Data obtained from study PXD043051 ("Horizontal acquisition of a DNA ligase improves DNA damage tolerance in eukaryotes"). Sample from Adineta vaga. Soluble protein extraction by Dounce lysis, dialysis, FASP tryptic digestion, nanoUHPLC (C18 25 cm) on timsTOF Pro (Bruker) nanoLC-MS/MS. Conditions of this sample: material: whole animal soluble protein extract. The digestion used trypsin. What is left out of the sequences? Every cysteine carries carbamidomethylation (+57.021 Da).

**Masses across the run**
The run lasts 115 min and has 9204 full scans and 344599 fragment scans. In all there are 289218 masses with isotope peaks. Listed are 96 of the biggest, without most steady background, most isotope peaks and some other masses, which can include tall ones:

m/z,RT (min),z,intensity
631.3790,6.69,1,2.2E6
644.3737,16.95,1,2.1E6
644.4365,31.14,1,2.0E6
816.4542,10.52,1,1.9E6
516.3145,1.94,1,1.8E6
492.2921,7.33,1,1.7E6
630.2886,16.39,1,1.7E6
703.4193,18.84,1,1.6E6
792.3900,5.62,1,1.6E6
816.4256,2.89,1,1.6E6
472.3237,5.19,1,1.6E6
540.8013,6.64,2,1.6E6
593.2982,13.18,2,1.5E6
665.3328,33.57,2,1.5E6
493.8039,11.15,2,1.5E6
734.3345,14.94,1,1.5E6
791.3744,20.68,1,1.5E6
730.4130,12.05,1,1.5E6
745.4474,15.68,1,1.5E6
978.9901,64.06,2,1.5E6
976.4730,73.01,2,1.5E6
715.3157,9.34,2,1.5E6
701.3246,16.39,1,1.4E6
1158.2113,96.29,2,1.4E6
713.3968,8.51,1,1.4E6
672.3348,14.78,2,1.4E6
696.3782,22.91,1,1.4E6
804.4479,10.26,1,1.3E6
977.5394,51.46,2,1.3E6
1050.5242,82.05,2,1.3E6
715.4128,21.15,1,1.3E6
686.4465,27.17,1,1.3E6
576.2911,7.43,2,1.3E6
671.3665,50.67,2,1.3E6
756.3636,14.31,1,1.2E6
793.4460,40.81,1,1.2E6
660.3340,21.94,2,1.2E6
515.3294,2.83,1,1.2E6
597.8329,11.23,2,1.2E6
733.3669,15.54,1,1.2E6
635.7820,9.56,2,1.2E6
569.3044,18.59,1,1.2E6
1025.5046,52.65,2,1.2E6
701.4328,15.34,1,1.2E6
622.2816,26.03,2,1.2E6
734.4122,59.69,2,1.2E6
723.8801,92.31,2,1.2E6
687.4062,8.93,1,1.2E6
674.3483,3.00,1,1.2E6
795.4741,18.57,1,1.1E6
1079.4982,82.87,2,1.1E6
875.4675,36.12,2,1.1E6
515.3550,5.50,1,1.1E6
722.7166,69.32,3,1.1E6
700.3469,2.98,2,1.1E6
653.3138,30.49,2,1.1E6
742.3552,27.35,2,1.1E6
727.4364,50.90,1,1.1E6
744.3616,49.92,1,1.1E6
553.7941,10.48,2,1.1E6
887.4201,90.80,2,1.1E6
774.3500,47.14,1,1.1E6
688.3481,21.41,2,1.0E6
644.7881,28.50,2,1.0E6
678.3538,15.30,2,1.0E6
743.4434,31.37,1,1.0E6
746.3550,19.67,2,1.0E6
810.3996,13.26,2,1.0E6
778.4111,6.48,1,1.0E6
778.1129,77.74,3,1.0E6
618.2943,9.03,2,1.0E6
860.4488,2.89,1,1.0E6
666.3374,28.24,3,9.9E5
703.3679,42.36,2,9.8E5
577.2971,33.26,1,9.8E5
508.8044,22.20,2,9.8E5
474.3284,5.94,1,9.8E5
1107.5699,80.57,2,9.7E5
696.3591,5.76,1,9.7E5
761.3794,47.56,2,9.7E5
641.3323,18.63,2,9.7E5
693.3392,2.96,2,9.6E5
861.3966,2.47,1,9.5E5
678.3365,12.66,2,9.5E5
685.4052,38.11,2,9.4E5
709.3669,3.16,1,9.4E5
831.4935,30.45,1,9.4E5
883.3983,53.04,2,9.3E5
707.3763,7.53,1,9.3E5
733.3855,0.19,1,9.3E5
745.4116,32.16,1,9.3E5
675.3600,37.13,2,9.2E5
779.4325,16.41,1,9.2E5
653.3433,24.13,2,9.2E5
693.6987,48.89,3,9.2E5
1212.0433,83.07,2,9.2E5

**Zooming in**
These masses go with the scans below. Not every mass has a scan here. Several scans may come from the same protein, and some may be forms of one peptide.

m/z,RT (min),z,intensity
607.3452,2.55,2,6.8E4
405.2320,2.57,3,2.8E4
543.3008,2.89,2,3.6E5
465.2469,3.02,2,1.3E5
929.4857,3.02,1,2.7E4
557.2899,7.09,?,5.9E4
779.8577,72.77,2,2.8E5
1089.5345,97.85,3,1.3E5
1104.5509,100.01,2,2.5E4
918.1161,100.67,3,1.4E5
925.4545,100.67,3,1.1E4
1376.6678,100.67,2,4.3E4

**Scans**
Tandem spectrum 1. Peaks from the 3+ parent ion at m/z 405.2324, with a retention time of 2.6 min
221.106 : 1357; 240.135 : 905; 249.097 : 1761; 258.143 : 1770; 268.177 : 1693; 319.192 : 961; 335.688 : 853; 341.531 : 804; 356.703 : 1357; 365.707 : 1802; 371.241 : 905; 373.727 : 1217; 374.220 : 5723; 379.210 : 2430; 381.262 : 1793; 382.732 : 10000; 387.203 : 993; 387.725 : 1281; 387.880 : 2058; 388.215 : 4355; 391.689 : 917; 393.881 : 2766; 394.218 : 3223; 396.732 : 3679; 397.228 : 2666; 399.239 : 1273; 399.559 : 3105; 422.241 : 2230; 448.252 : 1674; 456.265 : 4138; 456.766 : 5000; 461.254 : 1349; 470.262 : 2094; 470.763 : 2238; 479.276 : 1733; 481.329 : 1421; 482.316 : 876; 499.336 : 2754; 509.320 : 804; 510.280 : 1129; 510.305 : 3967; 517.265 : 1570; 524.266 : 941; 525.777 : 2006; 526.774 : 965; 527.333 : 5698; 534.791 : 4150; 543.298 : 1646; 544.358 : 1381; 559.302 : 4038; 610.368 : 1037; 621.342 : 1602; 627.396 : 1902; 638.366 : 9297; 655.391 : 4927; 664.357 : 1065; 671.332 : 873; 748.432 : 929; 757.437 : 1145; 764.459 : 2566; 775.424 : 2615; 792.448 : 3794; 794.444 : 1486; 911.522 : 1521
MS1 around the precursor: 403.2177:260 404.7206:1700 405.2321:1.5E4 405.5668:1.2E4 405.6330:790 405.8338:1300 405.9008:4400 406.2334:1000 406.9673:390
Peak annotations: 422.24 y3 +FQK; 559.30 y4 +H; 543.30 y8^2; 527.33 b4; 655.39 b5 +Q; 792.45 b6 +H; 396.73 b6^2; 470.26 b7^2 +F; 258.14 y2-17; 534.79 y8-17^2; 268.18 b2-17; 381.26 b3-17; 509.32 b4-18; 510.31 b4-17; 638.37 b5-17; 319.19 b5-18^2; 775.42 b6-17; 387.73 b6-18^2; 388.22 b6-17^2; 461.25 b7-18^2; 525.78 b8-17^2; 499.34 a4; 627.40 a5; 764.46 a6; 399.56 prec-17^3; 399.24 internal-RLE; 470.76 b7^2 13C
Top candidate: KRLEQHFQK
ID confidence: almost certain
Source protein: EF-hand domain-containing protein (BJG266_LOCUS14676, A0A815IEC4, Adineta steineri)

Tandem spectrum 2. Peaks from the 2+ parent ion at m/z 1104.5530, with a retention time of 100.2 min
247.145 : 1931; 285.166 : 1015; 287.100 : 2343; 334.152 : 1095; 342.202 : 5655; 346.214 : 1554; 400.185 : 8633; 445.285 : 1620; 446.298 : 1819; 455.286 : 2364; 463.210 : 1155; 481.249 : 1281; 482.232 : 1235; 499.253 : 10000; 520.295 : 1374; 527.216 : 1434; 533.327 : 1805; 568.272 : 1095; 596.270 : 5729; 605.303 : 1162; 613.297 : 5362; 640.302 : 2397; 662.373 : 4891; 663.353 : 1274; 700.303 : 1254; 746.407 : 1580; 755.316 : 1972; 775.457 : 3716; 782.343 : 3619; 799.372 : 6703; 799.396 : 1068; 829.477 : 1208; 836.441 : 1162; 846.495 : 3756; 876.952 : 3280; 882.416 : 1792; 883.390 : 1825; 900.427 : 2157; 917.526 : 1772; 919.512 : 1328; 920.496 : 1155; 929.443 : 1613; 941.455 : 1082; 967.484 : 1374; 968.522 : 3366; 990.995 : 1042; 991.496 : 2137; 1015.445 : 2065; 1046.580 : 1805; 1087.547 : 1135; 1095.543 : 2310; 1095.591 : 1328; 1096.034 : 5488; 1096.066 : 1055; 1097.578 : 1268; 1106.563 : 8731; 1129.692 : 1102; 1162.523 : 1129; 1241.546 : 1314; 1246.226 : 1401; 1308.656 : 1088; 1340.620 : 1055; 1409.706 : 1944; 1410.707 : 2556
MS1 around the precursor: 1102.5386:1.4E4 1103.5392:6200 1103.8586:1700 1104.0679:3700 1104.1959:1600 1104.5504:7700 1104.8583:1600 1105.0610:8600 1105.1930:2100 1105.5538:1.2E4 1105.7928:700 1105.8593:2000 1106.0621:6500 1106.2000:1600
Peak annotations: 446.30 y4; 533.33 y5 +S; 662.37 y6 +E; 775.46 y7 +I; 846.50 y8 +A; 917.53 y9 +A; 1046.58 y10 +E; 1308.66 y12 +DF; 1409.71 y13 +T; 287.10 b3 +NDG; 400.19 b4 +L; 499.25 b5 +V; 613.30 b6 +N; 799.37 b7 +W; 900.43 b8 +T; 1015.45 b9 +D; 1162.52 b10 +F; 829.48 y8-17; 481.25 b5-18; 482.23 b5-17; 596.27 b6-17; 782.34 b7-17; 882.42 b8-18; 883.39 b8-17; 1095.54 prec-18^2; 1096.03 prec-17^2; 1410.71 y13 13C
Top candidate: NDGLVNWTDFEAAIESIVSK
ID confidence: almost certain
Source protein: EF-hand domain-containing protein (BJG266_LOCUS14676, A0A815IEC4, Adineta steineri)

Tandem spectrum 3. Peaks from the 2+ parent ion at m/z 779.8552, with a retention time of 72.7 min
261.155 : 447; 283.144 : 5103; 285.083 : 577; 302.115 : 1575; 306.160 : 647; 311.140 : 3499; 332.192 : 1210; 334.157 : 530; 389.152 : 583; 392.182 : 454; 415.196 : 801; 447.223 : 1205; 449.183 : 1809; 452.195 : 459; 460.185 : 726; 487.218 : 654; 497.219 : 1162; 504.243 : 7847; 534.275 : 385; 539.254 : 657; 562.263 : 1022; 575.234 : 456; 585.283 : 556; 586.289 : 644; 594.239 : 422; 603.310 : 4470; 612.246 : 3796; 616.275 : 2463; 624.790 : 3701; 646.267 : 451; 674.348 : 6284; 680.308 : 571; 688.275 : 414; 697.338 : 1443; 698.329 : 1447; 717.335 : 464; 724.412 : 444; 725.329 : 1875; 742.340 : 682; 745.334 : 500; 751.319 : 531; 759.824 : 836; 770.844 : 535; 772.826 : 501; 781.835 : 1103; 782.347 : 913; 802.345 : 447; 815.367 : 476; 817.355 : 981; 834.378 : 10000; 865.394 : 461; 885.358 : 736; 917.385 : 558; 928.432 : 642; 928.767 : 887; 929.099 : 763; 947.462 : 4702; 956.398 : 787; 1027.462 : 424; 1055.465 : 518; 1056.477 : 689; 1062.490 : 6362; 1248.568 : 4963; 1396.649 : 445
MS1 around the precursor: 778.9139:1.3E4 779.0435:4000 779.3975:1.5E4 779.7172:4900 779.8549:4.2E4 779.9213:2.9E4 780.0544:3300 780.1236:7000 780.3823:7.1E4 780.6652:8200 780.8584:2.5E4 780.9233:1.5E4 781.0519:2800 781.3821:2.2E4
Peak annotations: 261.16 y2 +NK; 332.19 y3 +A; 447.22 y4 +D; 504.24 y5 +G; 603.31 y6 +V; 674.35 y7 +A; 834.38 y8 +C; 947.46 y9 +L; 1062.49 y10 +D; 1248.57 y11 +W; 624.79 y11^2; 698.33 y12^2 +F; 311.14 b2 +YF; 497.22 b3 +W; 612.25 b4 +D; 725.33 b5 +L; 885.36 b6 +C; 956.40 b7 +A; 1055.47 b8 +V; 487.22 y5-17; 586.29 y6-17; 817.36 y8-17; 616.28 y11-17^2; 594.24 b4-18; 283.14 a2; 697.34 a5; 770.84 prec-18^2; 302.12 internal-WD; 306.16 internal-FW-28; 334.16 internal-FW; 389.15 internal-DLC; 415.20 internal-WDL; 449.18 internal-FWD; 460.19 internal-DLCA; 562.26 internal-FWDL
Top candidate: YFWDLCAVGDANK
ID confidence: almost certain
Source protein: EF-hand domain-containing protein (BJG266_LOCUS14676, A0A815IEC4, Adineta steineri)

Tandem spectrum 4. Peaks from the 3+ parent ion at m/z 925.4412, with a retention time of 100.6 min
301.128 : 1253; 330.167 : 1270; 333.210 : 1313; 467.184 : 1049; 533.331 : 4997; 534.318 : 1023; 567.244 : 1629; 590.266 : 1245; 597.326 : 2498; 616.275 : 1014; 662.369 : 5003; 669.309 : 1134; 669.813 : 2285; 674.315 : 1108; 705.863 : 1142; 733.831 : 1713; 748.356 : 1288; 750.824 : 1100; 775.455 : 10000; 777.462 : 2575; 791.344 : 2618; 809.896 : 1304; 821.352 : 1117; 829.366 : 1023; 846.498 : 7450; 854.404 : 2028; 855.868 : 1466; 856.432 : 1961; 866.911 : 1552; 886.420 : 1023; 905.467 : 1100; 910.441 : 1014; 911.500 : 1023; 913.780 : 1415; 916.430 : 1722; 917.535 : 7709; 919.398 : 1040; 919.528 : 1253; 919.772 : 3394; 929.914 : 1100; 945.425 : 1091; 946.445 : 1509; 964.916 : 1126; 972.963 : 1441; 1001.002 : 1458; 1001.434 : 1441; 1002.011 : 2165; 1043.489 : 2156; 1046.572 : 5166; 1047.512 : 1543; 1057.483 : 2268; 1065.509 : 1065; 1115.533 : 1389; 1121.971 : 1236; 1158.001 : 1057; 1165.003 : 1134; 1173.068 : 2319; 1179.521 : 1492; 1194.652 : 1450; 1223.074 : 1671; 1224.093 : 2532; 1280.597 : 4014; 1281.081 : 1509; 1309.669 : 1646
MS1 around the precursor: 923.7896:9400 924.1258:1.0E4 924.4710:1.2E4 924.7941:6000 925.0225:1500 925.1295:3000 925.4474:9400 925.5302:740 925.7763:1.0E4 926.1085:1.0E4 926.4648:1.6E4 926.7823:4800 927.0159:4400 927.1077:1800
Relative to scan 2, this peptide measures about 566.21 Da heavier. Shared peaks include that scan's y5, y6, y7, y8, y9 and y10.
Peak annotations: 333.21 y3 +VSK; 533.33 y5 +SI; 662.37 y6 +E; 775.46 y7 +I; 846.50 y8 +A; 917.54 y9 +A; 1046.57 y10 +E; 597.33 y11^2 +F; 1001.00 y18^2; 1115.53 y20^2 +ND; 1223.07 y22^2 +TN; 1280.60 y23^2 +D; 330.17 b3 +TLD; 1043.49 b10; 919.77 prec-17^3; 301.13 internal-NW
Top candidate: TLDTNNDGLVNWTDFEAAIESIVSK, carrying a sodium ion in place of a proton (+21.982 Da) at an undetermined site
ID confidence: highly likely
Source protein: EF-hand domain-containing protein (BJG266_LOCUS14676, A0A815IEC4, Adineta steineri)

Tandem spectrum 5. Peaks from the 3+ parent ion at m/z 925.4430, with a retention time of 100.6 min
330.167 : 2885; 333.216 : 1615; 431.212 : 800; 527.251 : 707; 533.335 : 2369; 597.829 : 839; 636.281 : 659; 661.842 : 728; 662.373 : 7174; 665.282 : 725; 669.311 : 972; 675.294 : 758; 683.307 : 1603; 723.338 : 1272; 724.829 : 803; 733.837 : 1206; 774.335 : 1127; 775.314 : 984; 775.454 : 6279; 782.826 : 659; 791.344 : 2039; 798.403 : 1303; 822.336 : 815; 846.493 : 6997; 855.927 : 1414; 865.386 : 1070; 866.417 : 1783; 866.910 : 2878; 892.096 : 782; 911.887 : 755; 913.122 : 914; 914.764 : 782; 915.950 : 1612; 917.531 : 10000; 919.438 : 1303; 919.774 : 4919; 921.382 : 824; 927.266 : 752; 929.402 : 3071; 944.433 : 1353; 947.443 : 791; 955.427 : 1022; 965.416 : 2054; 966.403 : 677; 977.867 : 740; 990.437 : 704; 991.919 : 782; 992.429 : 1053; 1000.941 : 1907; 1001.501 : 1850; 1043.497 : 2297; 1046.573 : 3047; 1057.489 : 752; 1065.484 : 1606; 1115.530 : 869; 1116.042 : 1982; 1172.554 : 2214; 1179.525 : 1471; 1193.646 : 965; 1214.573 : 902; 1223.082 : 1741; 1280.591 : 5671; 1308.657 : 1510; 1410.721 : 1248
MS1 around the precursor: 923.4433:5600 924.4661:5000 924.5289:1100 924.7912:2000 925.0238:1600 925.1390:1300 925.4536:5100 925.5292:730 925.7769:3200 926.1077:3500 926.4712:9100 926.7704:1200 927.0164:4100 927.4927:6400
Peak annotations: none made
Top candidate: no peptide assigned

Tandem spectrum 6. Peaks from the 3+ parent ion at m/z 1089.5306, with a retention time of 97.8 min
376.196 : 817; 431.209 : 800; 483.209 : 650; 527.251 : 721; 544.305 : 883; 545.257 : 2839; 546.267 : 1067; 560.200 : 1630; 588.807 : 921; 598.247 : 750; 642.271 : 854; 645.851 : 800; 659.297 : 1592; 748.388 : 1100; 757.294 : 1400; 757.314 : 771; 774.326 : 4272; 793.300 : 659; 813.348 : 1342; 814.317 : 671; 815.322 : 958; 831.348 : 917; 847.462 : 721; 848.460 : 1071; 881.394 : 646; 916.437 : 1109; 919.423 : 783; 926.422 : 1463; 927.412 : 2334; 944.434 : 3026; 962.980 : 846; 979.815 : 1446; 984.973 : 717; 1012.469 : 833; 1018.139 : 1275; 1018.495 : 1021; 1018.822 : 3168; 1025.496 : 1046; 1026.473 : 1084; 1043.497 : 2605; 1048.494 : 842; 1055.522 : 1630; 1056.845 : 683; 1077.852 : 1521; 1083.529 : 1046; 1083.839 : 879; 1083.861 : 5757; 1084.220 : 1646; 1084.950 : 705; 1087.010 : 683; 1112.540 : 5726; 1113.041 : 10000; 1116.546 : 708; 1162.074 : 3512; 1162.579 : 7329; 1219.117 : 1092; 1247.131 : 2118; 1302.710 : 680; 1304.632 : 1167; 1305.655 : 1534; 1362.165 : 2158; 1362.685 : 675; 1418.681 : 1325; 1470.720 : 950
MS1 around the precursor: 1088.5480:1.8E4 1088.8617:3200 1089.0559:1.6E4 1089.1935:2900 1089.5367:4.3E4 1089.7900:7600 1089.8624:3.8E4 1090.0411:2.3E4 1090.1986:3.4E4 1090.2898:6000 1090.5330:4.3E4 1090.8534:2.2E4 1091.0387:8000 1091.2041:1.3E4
Peak annotations: 748.39 y7; 847.46 y8 +V; 588.81 y11^2 +ESI; 1055.52 y19^2; 1112.54 y20^2 +N; 1162.07 y21^2 +V; 1247.13 y23^2 +GL; 1304.63 y24^2 +D; 1418.68 y26^2 +NN; 431.21 b4; 545.26 b5 +N; 659.30 b6 +N; 774.33 b7 +D; 831.35 b8 +G; 944.43 b9 +L; 1043.50 b10 +V; 527.25 b5-18; 642.27 b6-17; 757.29 b7-17; 813.35 b8-18; 814.32 b8-17; 926.42 b9-18; 927.41 b9-17; 1025.50 b10-18; 1026.47 b10-17; 916.44 a9; 1083.53 prec-18^3; 1083.86 prec-17^3; 1113.04 y20^2 13C; 1162.58 y21^2 13C
Top candidate: TLDTNNDGLVNWTDFEAAIESIVSKDEAAK
ID confidence: highly likely
Source protein: EF-hand domain-containing protein (BJG266_LOCUS14676, A0A815IEC4, Adineta steineri)

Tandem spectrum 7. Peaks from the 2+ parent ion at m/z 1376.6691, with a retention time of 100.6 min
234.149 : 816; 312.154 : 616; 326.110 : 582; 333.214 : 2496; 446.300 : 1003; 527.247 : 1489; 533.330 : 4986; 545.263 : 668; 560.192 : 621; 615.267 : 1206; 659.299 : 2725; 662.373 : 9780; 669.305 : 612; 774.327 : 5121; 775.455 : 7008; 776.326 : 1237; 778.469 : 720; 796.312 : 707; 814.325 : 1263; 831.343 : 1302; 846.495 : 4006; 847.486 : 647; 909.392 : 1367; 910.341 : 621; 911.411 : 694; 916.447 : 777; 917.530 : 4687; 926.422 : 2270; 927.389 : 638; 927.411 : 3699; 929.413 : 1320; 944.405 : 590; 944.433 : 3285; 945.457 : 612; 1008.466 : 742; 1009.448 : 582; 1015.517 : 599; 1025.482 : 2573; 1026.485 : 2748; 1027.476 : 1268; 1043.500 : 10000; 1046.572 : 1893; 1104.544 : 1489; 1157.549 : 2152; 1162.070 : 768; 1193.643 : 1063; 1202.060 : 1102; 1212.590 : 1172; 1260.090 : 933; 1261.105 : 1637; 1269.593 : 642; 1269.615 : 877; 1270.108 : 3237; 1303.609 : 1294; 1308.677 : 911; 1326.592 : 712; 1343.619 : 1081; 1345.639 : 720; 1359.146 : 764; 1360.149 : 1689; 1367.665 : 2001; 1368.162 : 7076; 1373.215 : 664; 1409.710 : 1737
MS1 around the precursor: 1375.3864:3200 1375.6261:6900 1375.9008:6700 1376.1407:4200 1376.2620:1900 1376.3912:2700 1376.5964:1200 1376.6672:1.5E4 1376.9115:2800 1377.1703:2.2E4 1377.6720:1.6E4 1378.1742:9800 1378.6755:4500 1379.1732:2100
Against scan 4, the neutral mass is about 21.98 Da lighter. Shared peaks include that scan's b10, y3, y5, y6, y7, y8, y9 and y10. Shifted by that mass, divided by the ion's charge: that scan's y20^2 to 1104.54, y23^2 to 1269.59.
Peak annotations: 234.15 y2 +SK; 333.21 y3 +V; 446.30 y4 +I; 533.33 y5 +S; 662.37 y6 +E; 775.46 y7 +I; 846.50 y8 +A; 917.53 y9 +A; 1046.57 y10 +E; 1193.64 y11 +F; 1308.68 y12 +D; 1409.71 y13 +T; 1104.54 y20^2; 1269.59 y23^2 +DTN; 545.26 b5; 659.30 b6 +N; 774.33 b7 +D; 831.34 b8 +G; 944.43 b9 +L; 1043.50 b10 +V; 1157.55 b11 +N; 1343.62 b12 +W; 1261.11 y23-17^2; 312.15 b3-18; 527.25 b5-18; 814.33 b8-17; 926.42 b9-18; 927.41 b9-17; 1025.48 b10-18; 1026.49 b10-17; 1326.59 b12-17; 1367.67 prec-18^2; 1368.16 prec-17^2
Top candidate: TLDTNNDGLVNWTDFEAAIESIVSK
ID confidence: almost certain
Source protein: EF-hand domain-containing protein (BJG266_LOCUS14676, A0A815IEC4, Adineta steineri)

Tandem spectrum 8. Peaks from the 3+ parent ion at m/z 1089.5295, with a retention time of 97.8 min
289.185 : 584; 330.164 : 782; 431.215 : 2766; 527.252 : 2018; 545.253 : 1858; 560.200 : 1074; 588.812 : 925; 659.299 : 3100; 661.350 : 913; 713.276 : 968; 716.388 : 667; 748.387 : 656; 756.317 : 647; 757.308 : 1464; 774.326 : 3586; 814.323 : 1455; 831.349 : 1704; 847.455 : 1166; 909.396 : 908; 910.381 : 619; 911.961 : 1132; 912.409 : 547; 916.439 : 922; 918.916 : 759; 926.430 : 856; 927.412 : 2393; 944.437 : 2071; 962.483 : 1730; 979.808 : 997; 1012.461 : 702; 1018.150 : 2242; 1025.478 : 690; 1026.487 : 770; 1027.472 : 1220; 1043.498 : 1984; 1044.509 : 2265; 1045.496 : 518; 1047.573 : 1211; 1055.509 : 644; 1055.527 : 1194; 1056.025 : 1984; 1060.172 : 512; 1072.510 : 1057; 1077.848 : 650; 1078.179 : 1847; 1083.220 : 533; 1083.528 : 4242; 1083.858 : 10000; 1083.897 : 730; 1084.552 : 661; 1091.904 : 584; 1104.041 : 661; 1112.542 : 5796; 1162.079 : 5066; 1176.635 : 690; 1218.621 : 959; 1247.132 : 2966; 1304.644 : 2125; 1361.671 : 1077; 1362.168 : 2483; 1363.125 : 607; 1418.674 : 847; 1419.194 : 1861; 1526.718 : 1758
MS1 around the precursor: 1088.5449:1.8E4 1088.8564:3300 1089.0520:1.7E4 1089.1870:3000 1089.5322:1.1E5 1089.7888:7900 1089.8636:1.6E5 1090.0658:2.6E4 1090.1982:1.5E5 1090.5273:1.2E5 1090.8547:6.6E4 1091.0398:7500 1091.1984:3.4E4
Same precursor as scan 6 and at about the same time. Recurring here: scan 6's y8, y11^2, y19^2, y20^2, y21^2, y23^2, y24^2 and y26^2.
Peak annotations: 289.19 y3 +AAK; 661.35 y6 +KDE; 748.39 y7 +S; 847.46 y8 +V; 1047.57 y10 +SI; 588.81 y11^2 +E; 716.39 y14^2 +AAI; 911.96 y17^2 +DFE; 962.48 y18^2 +T; 1055.53 y19^2 +W; 1112.54 y20^2 +N; 1162.08 y21^2 +V; 1218.62 y22^2 +L; 1247.13 y23^2 +G; 1304.64 y24^2 +D; 1361.67 y25^2 +N; 1418.67 y26^2 +N; 979.81 y27^3 +T; 1526.72 y28^2 +D; 1018.15 y28^3; 330.16 b3 +TLD; 431.22 b4 +T; 545.25 b5 +N; 659.30 b6 +N; 774.33 b7 +D; 831.35 b8 +G; 944.44 b9 +L; 1043.50 b10 +V; 1104.04 y20-17^2; 527.25 b5-18; 756.32 b7-18; 757.31 b7-17; 814.32 b8-17; 926.43 b9-18; 927.41 b9-17; 1025.48 b10-18; 1026.49 b10-17; 916.44 a9; 1083.53 prec-18^3; 1083.86 prec-17^3; 1044.51 b10 13C; 1056.03 y19^2 13C; 1362.17 y25^2 13C
Top candidate: TLDTNNDGLVNWTDFEAAIESIVSKDEAAK
ID confidence: almost certain
Source protein: EF-hand domain-containing protein (BJG266_LOCUS14676, A0A815IEC4, Adineta steineri)

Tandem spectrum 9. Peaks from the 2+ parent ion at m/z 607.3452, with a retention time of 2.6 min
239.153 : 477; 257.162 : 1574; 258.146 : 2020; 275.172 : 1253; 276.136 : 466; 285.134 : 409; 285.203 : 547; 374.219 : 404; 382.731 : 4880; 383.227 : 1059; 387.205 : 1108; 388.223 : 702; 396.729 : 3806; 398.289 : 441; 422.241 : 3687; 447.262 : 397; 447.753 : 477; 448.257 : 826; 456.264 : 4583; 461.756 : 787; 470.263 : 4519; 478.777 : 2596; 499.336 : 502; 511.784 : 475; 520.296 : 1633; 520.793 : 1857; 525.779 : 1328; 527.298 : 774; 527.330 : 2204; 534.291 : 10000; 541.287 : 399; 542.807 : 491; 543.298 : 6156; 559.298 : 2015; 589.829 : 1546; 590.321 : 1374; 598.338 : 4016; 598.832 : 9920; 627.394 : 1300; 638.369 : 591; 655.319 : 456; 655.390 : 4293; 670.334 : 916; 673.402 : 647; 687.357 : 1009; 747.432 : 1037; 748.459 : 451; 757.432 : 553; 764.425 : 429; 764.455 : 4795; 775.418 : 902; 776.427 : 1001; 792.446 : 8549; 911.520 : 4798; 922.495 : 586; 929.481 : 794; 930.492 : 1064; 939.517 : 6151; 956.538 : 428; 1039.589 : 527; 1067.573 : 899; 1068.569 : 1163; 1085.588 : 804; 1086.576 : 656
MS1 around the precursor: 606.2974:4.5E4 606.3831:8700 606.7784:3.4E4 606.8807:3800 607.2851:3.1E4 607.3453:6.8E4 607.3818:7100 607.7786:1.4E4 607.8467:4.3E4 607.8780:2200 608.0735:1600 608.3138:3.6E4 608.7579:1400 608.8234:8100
Same neutral mass as scan 1, at another charge and at about the same time. Shared peaks include scan 1's b4, b5, b6, b6^2, b7^2, y3, y4 and y8^2.
Peak annotations: 275.17 y2 +QK; 422.24 y3 +F; 559.30 y4 +H; 687.36 y5 +Q; 929.48 y7 +LE; 1085.59 y8 +R; 543.30 y8^2; 285.20 b2 +KR; 398.29 b3 +L; 527.33 b4 +E; 655.39 b5 +Q; 792.45 b6 +H; 396.73 b6^2; 939.52 b7 +F; 470.26 b7^2; 1067.57 b8 +Q; 534.29 b8^2; 257.16 y2-18; 258.15 y2-17; 541.29 y4-18; 670.33 y5-17; 1068.57 y8-17; 638.37 b5-17; 775.42 b6-17; 922.50 b7-17; 525.78 b8-17^2; 499.34 a4; 627.39 a5; 764.46 a6; 911.52 a7; 598.34 prec-18^2; 598.83 prec-17^2; 276.14 internal-FQ; 285.13 internal-HF
Top candidate: KRLEQHFQK
ID confidence: almost certain
Source protein: EF-hand domain-containing protein (BJG266_LOCUS14676, A0A815IEC4, Adineta steineri)

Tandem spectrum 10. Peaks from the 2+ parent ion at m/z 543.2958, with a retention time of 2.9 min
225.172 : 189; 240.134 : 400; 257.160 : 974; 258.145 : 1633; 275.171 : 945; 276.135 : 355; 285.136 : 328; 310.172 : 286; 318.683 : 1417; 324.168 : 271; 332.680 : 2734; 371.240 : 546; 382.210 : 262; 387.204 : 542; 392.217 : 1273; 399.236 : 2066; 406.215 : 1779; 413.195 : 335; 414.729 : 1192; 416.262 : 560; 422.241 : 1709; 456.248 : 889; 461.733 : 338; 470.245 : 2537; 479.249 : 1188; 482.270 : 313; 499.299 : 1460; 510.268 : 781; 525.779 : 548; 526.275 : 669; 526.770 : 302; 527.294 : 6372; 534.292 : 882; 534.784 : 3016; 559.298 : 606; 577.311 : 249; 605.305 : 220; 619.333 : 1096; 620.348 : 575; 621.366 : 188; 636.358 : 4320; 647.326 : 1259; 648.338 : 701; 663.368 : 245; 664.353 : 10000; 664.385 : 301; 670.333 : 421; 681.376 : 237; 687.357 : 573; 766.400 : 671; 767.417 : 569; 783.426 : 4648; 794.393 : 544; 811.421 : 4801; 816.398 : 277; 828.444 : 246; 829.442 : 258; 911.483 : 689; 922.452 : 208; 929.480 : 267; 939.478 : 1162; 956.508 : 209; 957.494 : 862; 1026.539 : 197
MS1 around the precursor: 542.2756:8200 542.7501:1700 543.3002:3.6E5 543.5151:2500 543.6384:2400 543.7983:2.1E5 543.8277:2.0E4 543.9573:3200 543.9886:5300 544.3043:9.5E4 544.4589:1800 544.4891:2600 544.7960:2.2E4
Against scan 1, this peptide measures about 128.10 Da lighter. Recurring here: that scan's y3 and y4. Shifted by that mass, divided by the ion's charge: that scan's b4 to 399.24 (b3 here), b5 to 527.29 (b4 here), b6 to 664.35 (b5 here), b6^2 to 332.68 (b5^2 here), b7^2 to 406.22 (b6^2 here).
Peak annotations: 275.17 y2 +QK; 422.24 y3 +F; 559.30 y4 +H; 687.36 y5 +Q; 816.40 y6 +E; 929.48 y7 +L; 399.24 b3 +RLE; 527.29 b4 +Q; 664.35 b5 +H; 332.68 b5^2; 811.42 b6 +F; 406.22 b6^2; 939.48 b7 +Q; 470.25 b7^2; 257.16 y2-18; 258.15 y2-17; 670.33 y5-17; 911.48 y7-18; 382.21 b3-17; 510.27 b4-17; 647.33 b5-17; 324.17 b5-17^2; 794.39 b6-17; 922.45 b7-17; 461.73 b7-17^2; 371.24 a3; 499.30 a4; 636.36 a5; 783.43 a6; 534.29 prec-18^2; 534.78 prec-17^2; 276.14 internal-FQ; 285.14 internal-HF; 413.20 internal-QHF
Top candidate: RLEQHFQK
ID confidence: almost certain
Source protein: EF-hand domain-containing protein (BJG266_LOCUS14676, A0A815IEC4, Adineta steineri)

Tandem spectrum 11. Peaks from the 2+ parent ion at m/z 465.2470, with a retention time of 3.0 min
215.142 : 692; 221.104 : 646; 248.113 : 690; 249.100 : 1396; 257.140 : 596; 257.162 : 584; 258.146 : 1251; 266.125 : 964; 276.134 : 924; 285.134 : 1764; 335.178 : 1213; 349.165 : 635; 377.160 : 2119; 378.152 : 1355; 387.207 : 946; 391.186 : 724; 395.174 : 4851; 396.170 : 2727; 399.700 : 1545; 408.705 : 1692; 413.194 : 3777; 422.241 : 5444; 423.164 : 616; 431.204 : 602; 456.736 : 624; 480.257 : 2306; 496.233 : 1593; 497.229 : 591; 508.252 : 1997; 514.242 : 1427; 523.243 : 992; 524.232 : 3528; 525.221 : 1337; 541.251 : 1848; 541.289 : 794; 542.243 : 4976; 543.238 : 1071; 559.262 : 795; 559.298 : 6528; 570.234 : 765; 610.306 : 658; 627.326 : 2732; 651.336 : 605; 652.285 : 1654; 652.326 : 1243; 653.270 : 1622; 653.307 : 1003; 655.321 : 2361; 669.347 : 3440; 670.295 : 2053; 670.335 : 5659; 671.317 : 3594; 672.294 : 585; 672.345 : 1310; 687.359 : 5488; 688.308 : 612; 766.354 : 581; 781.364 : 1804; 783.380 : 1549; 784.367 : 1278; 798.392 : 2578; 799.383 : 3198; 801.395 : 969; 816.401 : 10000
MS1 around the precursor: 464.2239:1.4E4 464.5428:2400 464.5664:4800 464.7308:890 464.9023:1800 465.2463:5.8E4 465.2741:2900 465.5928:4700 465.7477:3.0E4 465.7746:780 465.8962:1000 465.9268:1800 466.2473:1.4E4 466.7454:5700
Compared with scan 10, the neutral mass is about 156.10 Da lighter. Shared peaks include that scan's y3, y4, y5 and y6. Moved by the same mass: that scan's b5 to 508.25 (b4 here), b6 to 655.32 (b5 here), b7 to 783.38 (b6 here).
Peak annotations: 422.24 y3 +FQK; 559.30 y4 +H; 687.36 y5 +Q; 816.40 y6 +E; 408.71 y6^2; 508.25 b4; 655.32 b5 +F; 783.38 b6 +Q; 257.16 y2-18; 258.15 y2-17; 541.29 y4-18; 670.34 y5-17; 798.39 y6-18; 799.38 y6-17; 399.70 y6-18^2; 766.35 b6-17; 215.14 a2; 480.26 a4; 627.33 a5; 456.74 prec-17^2; 257.14 internal-HF-28; 266.13 internal-QH; 276.13 internal-FQ; 285.13 internal-HF; 413.19 internal-QHF; 541.25 internal-QHFQ
Top candidate: LEQHFQK
ID confidence: almost certain
Source protein: EF-hand domain-containing protein (BJG266_LOCUS14676, A0A815IEC4, Adineta steineri)

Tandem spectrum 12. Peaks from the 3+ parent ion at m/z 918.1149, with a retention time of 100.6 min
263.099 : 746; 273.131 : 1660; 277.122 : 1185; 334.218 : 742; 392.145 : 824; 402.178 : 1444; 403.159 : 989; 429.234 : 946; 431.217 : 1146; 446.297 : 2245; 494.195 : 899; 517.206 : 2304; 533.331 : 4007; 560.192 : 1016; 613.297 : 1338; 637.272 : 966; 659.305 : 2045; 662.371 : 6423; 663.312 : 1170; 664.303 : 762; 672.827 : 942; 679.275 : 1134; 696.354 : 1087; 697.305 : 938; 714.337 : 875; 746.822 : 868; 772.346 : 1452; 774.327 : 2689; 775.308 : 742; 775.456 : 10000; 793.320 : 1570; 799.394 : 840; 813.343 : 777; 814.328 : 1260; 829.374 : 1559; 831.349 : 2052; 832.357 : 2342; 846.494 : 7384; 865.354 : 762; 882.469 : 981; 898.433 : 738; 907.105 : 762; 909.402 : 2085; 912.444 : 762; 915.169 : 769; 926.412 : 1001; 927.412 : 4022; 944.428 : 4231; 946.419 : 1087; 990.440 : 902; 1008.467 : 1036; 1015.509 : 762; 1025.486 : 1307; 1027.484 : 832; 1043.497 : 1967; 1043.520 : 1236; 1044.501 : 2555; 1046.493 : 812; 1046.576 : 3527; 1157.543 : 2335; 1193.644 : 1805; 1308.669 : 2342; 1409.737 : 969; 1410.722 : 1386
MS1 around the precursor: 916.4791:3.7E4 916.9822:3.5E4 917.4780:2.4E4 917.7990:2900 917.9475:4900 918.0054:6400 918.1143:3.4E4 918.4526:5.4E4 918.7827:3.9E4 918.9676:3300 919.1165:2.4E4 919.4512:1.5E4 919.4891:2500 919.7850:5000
The same neutral mass as scan 7, at another charge and at about the same time. Shared peaks include that scan's y4, y5, y6, y7, y8, y10, y11 and y12.
Peak annotations: 446.30 y4; 533.33 y5 +S; 662.37 y6 +E; 775.46 y7 +I; 846.49 y8 +A; 1046.58 y10 +EA; 1193.64 y11 +F; 1308.67 y12 +D; 431.22 b4; 659.31 b6 +NN; 774.33 b7 +D; 831.35 b8 +G; 944.43 b9 +L; 1043.50 b10 +V; 1157.54 b11 +N; 696.35 y13-18^2; 813.34 b8-18; 814.33 b8-17; 926.41 b9-18; 927.41 b9-17; 1025.49 b10-18; 1015.51 a10; 912.44 prec-17^3; 392.15 internal-DFE; 402.18 internal-NWT; 403.16 internal-WTD; 429.23 internal-ESIV; 517.21 internal-NWTD; 1044.50 b10 13C
Top candidate: TLDTNNDGLVNWTDFEAAIESIVSK
ID confidence: almost certain
Source protein: EF-hand domain-containing protein (BJG266_LOCUS14676, A0A815IEC4, Adineta steineri)

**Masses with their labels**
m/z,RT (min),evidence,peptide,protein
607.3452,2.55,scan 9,KRLEQHFQK,EF-hand domain-containing protein (A0A815IEC4)
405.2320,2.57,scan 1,KRLEQHFQK,EF-hand domain-containing protein (A0A815IEC4)
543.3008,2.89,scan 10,RLEQHFQK,EF-hand domain-containing protein (A0A815IEC4)
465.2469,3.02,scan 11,LEQHFQK,EF-hand domain-containing protein (A0A815IEC4)
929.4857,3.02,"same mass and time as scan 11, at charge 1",LEQHFQK,EF-hand domain-containing protein (A0A815IEC4)
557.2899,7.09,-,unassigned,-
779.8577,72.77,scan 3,YFWDLCAVGDANK,EF-hand domain-containing protein (A0A815IEC4)
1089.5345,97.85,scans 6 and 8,TLDTNNDGLVNWTDFEAAIESIVSKDEAAK,EF-hand domain-containing protein (A0A815IEC4)
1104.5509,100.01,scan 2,NDGLVNWTDFEAAIESIVSK,EF-hand domain-containing protein (A0A815IEC4)
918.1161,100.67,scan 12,TLDTNNDGLVNWTDFEAAIESIVSK,EF-hand domain-containing protein (A0A815IEC4)
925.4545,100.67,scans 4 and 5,"TLDTNNDGLVNWTDFEAAIESIVSK plus a sodium ion in place of a proton (+21.982 Da), site not determined",EF-hand domain-containing protein (A0A815IEC4)
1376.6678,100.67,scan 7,TLDTNNDGLVNWTDFEAAIESIVSK,EF-hand domain-containing protein (A0A815IEC4)

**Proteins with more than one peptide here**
- Scans 1, 2, 3, 4, 6, 7, 8, 9, 10, 11 and 12: 7 peptides of EF-hand domain-containing protein (BJG266_LOCUS14676, A0A815IEC4, Adineta steineri). These scans cover residues 21-50 and 59-80 of its 190 residues.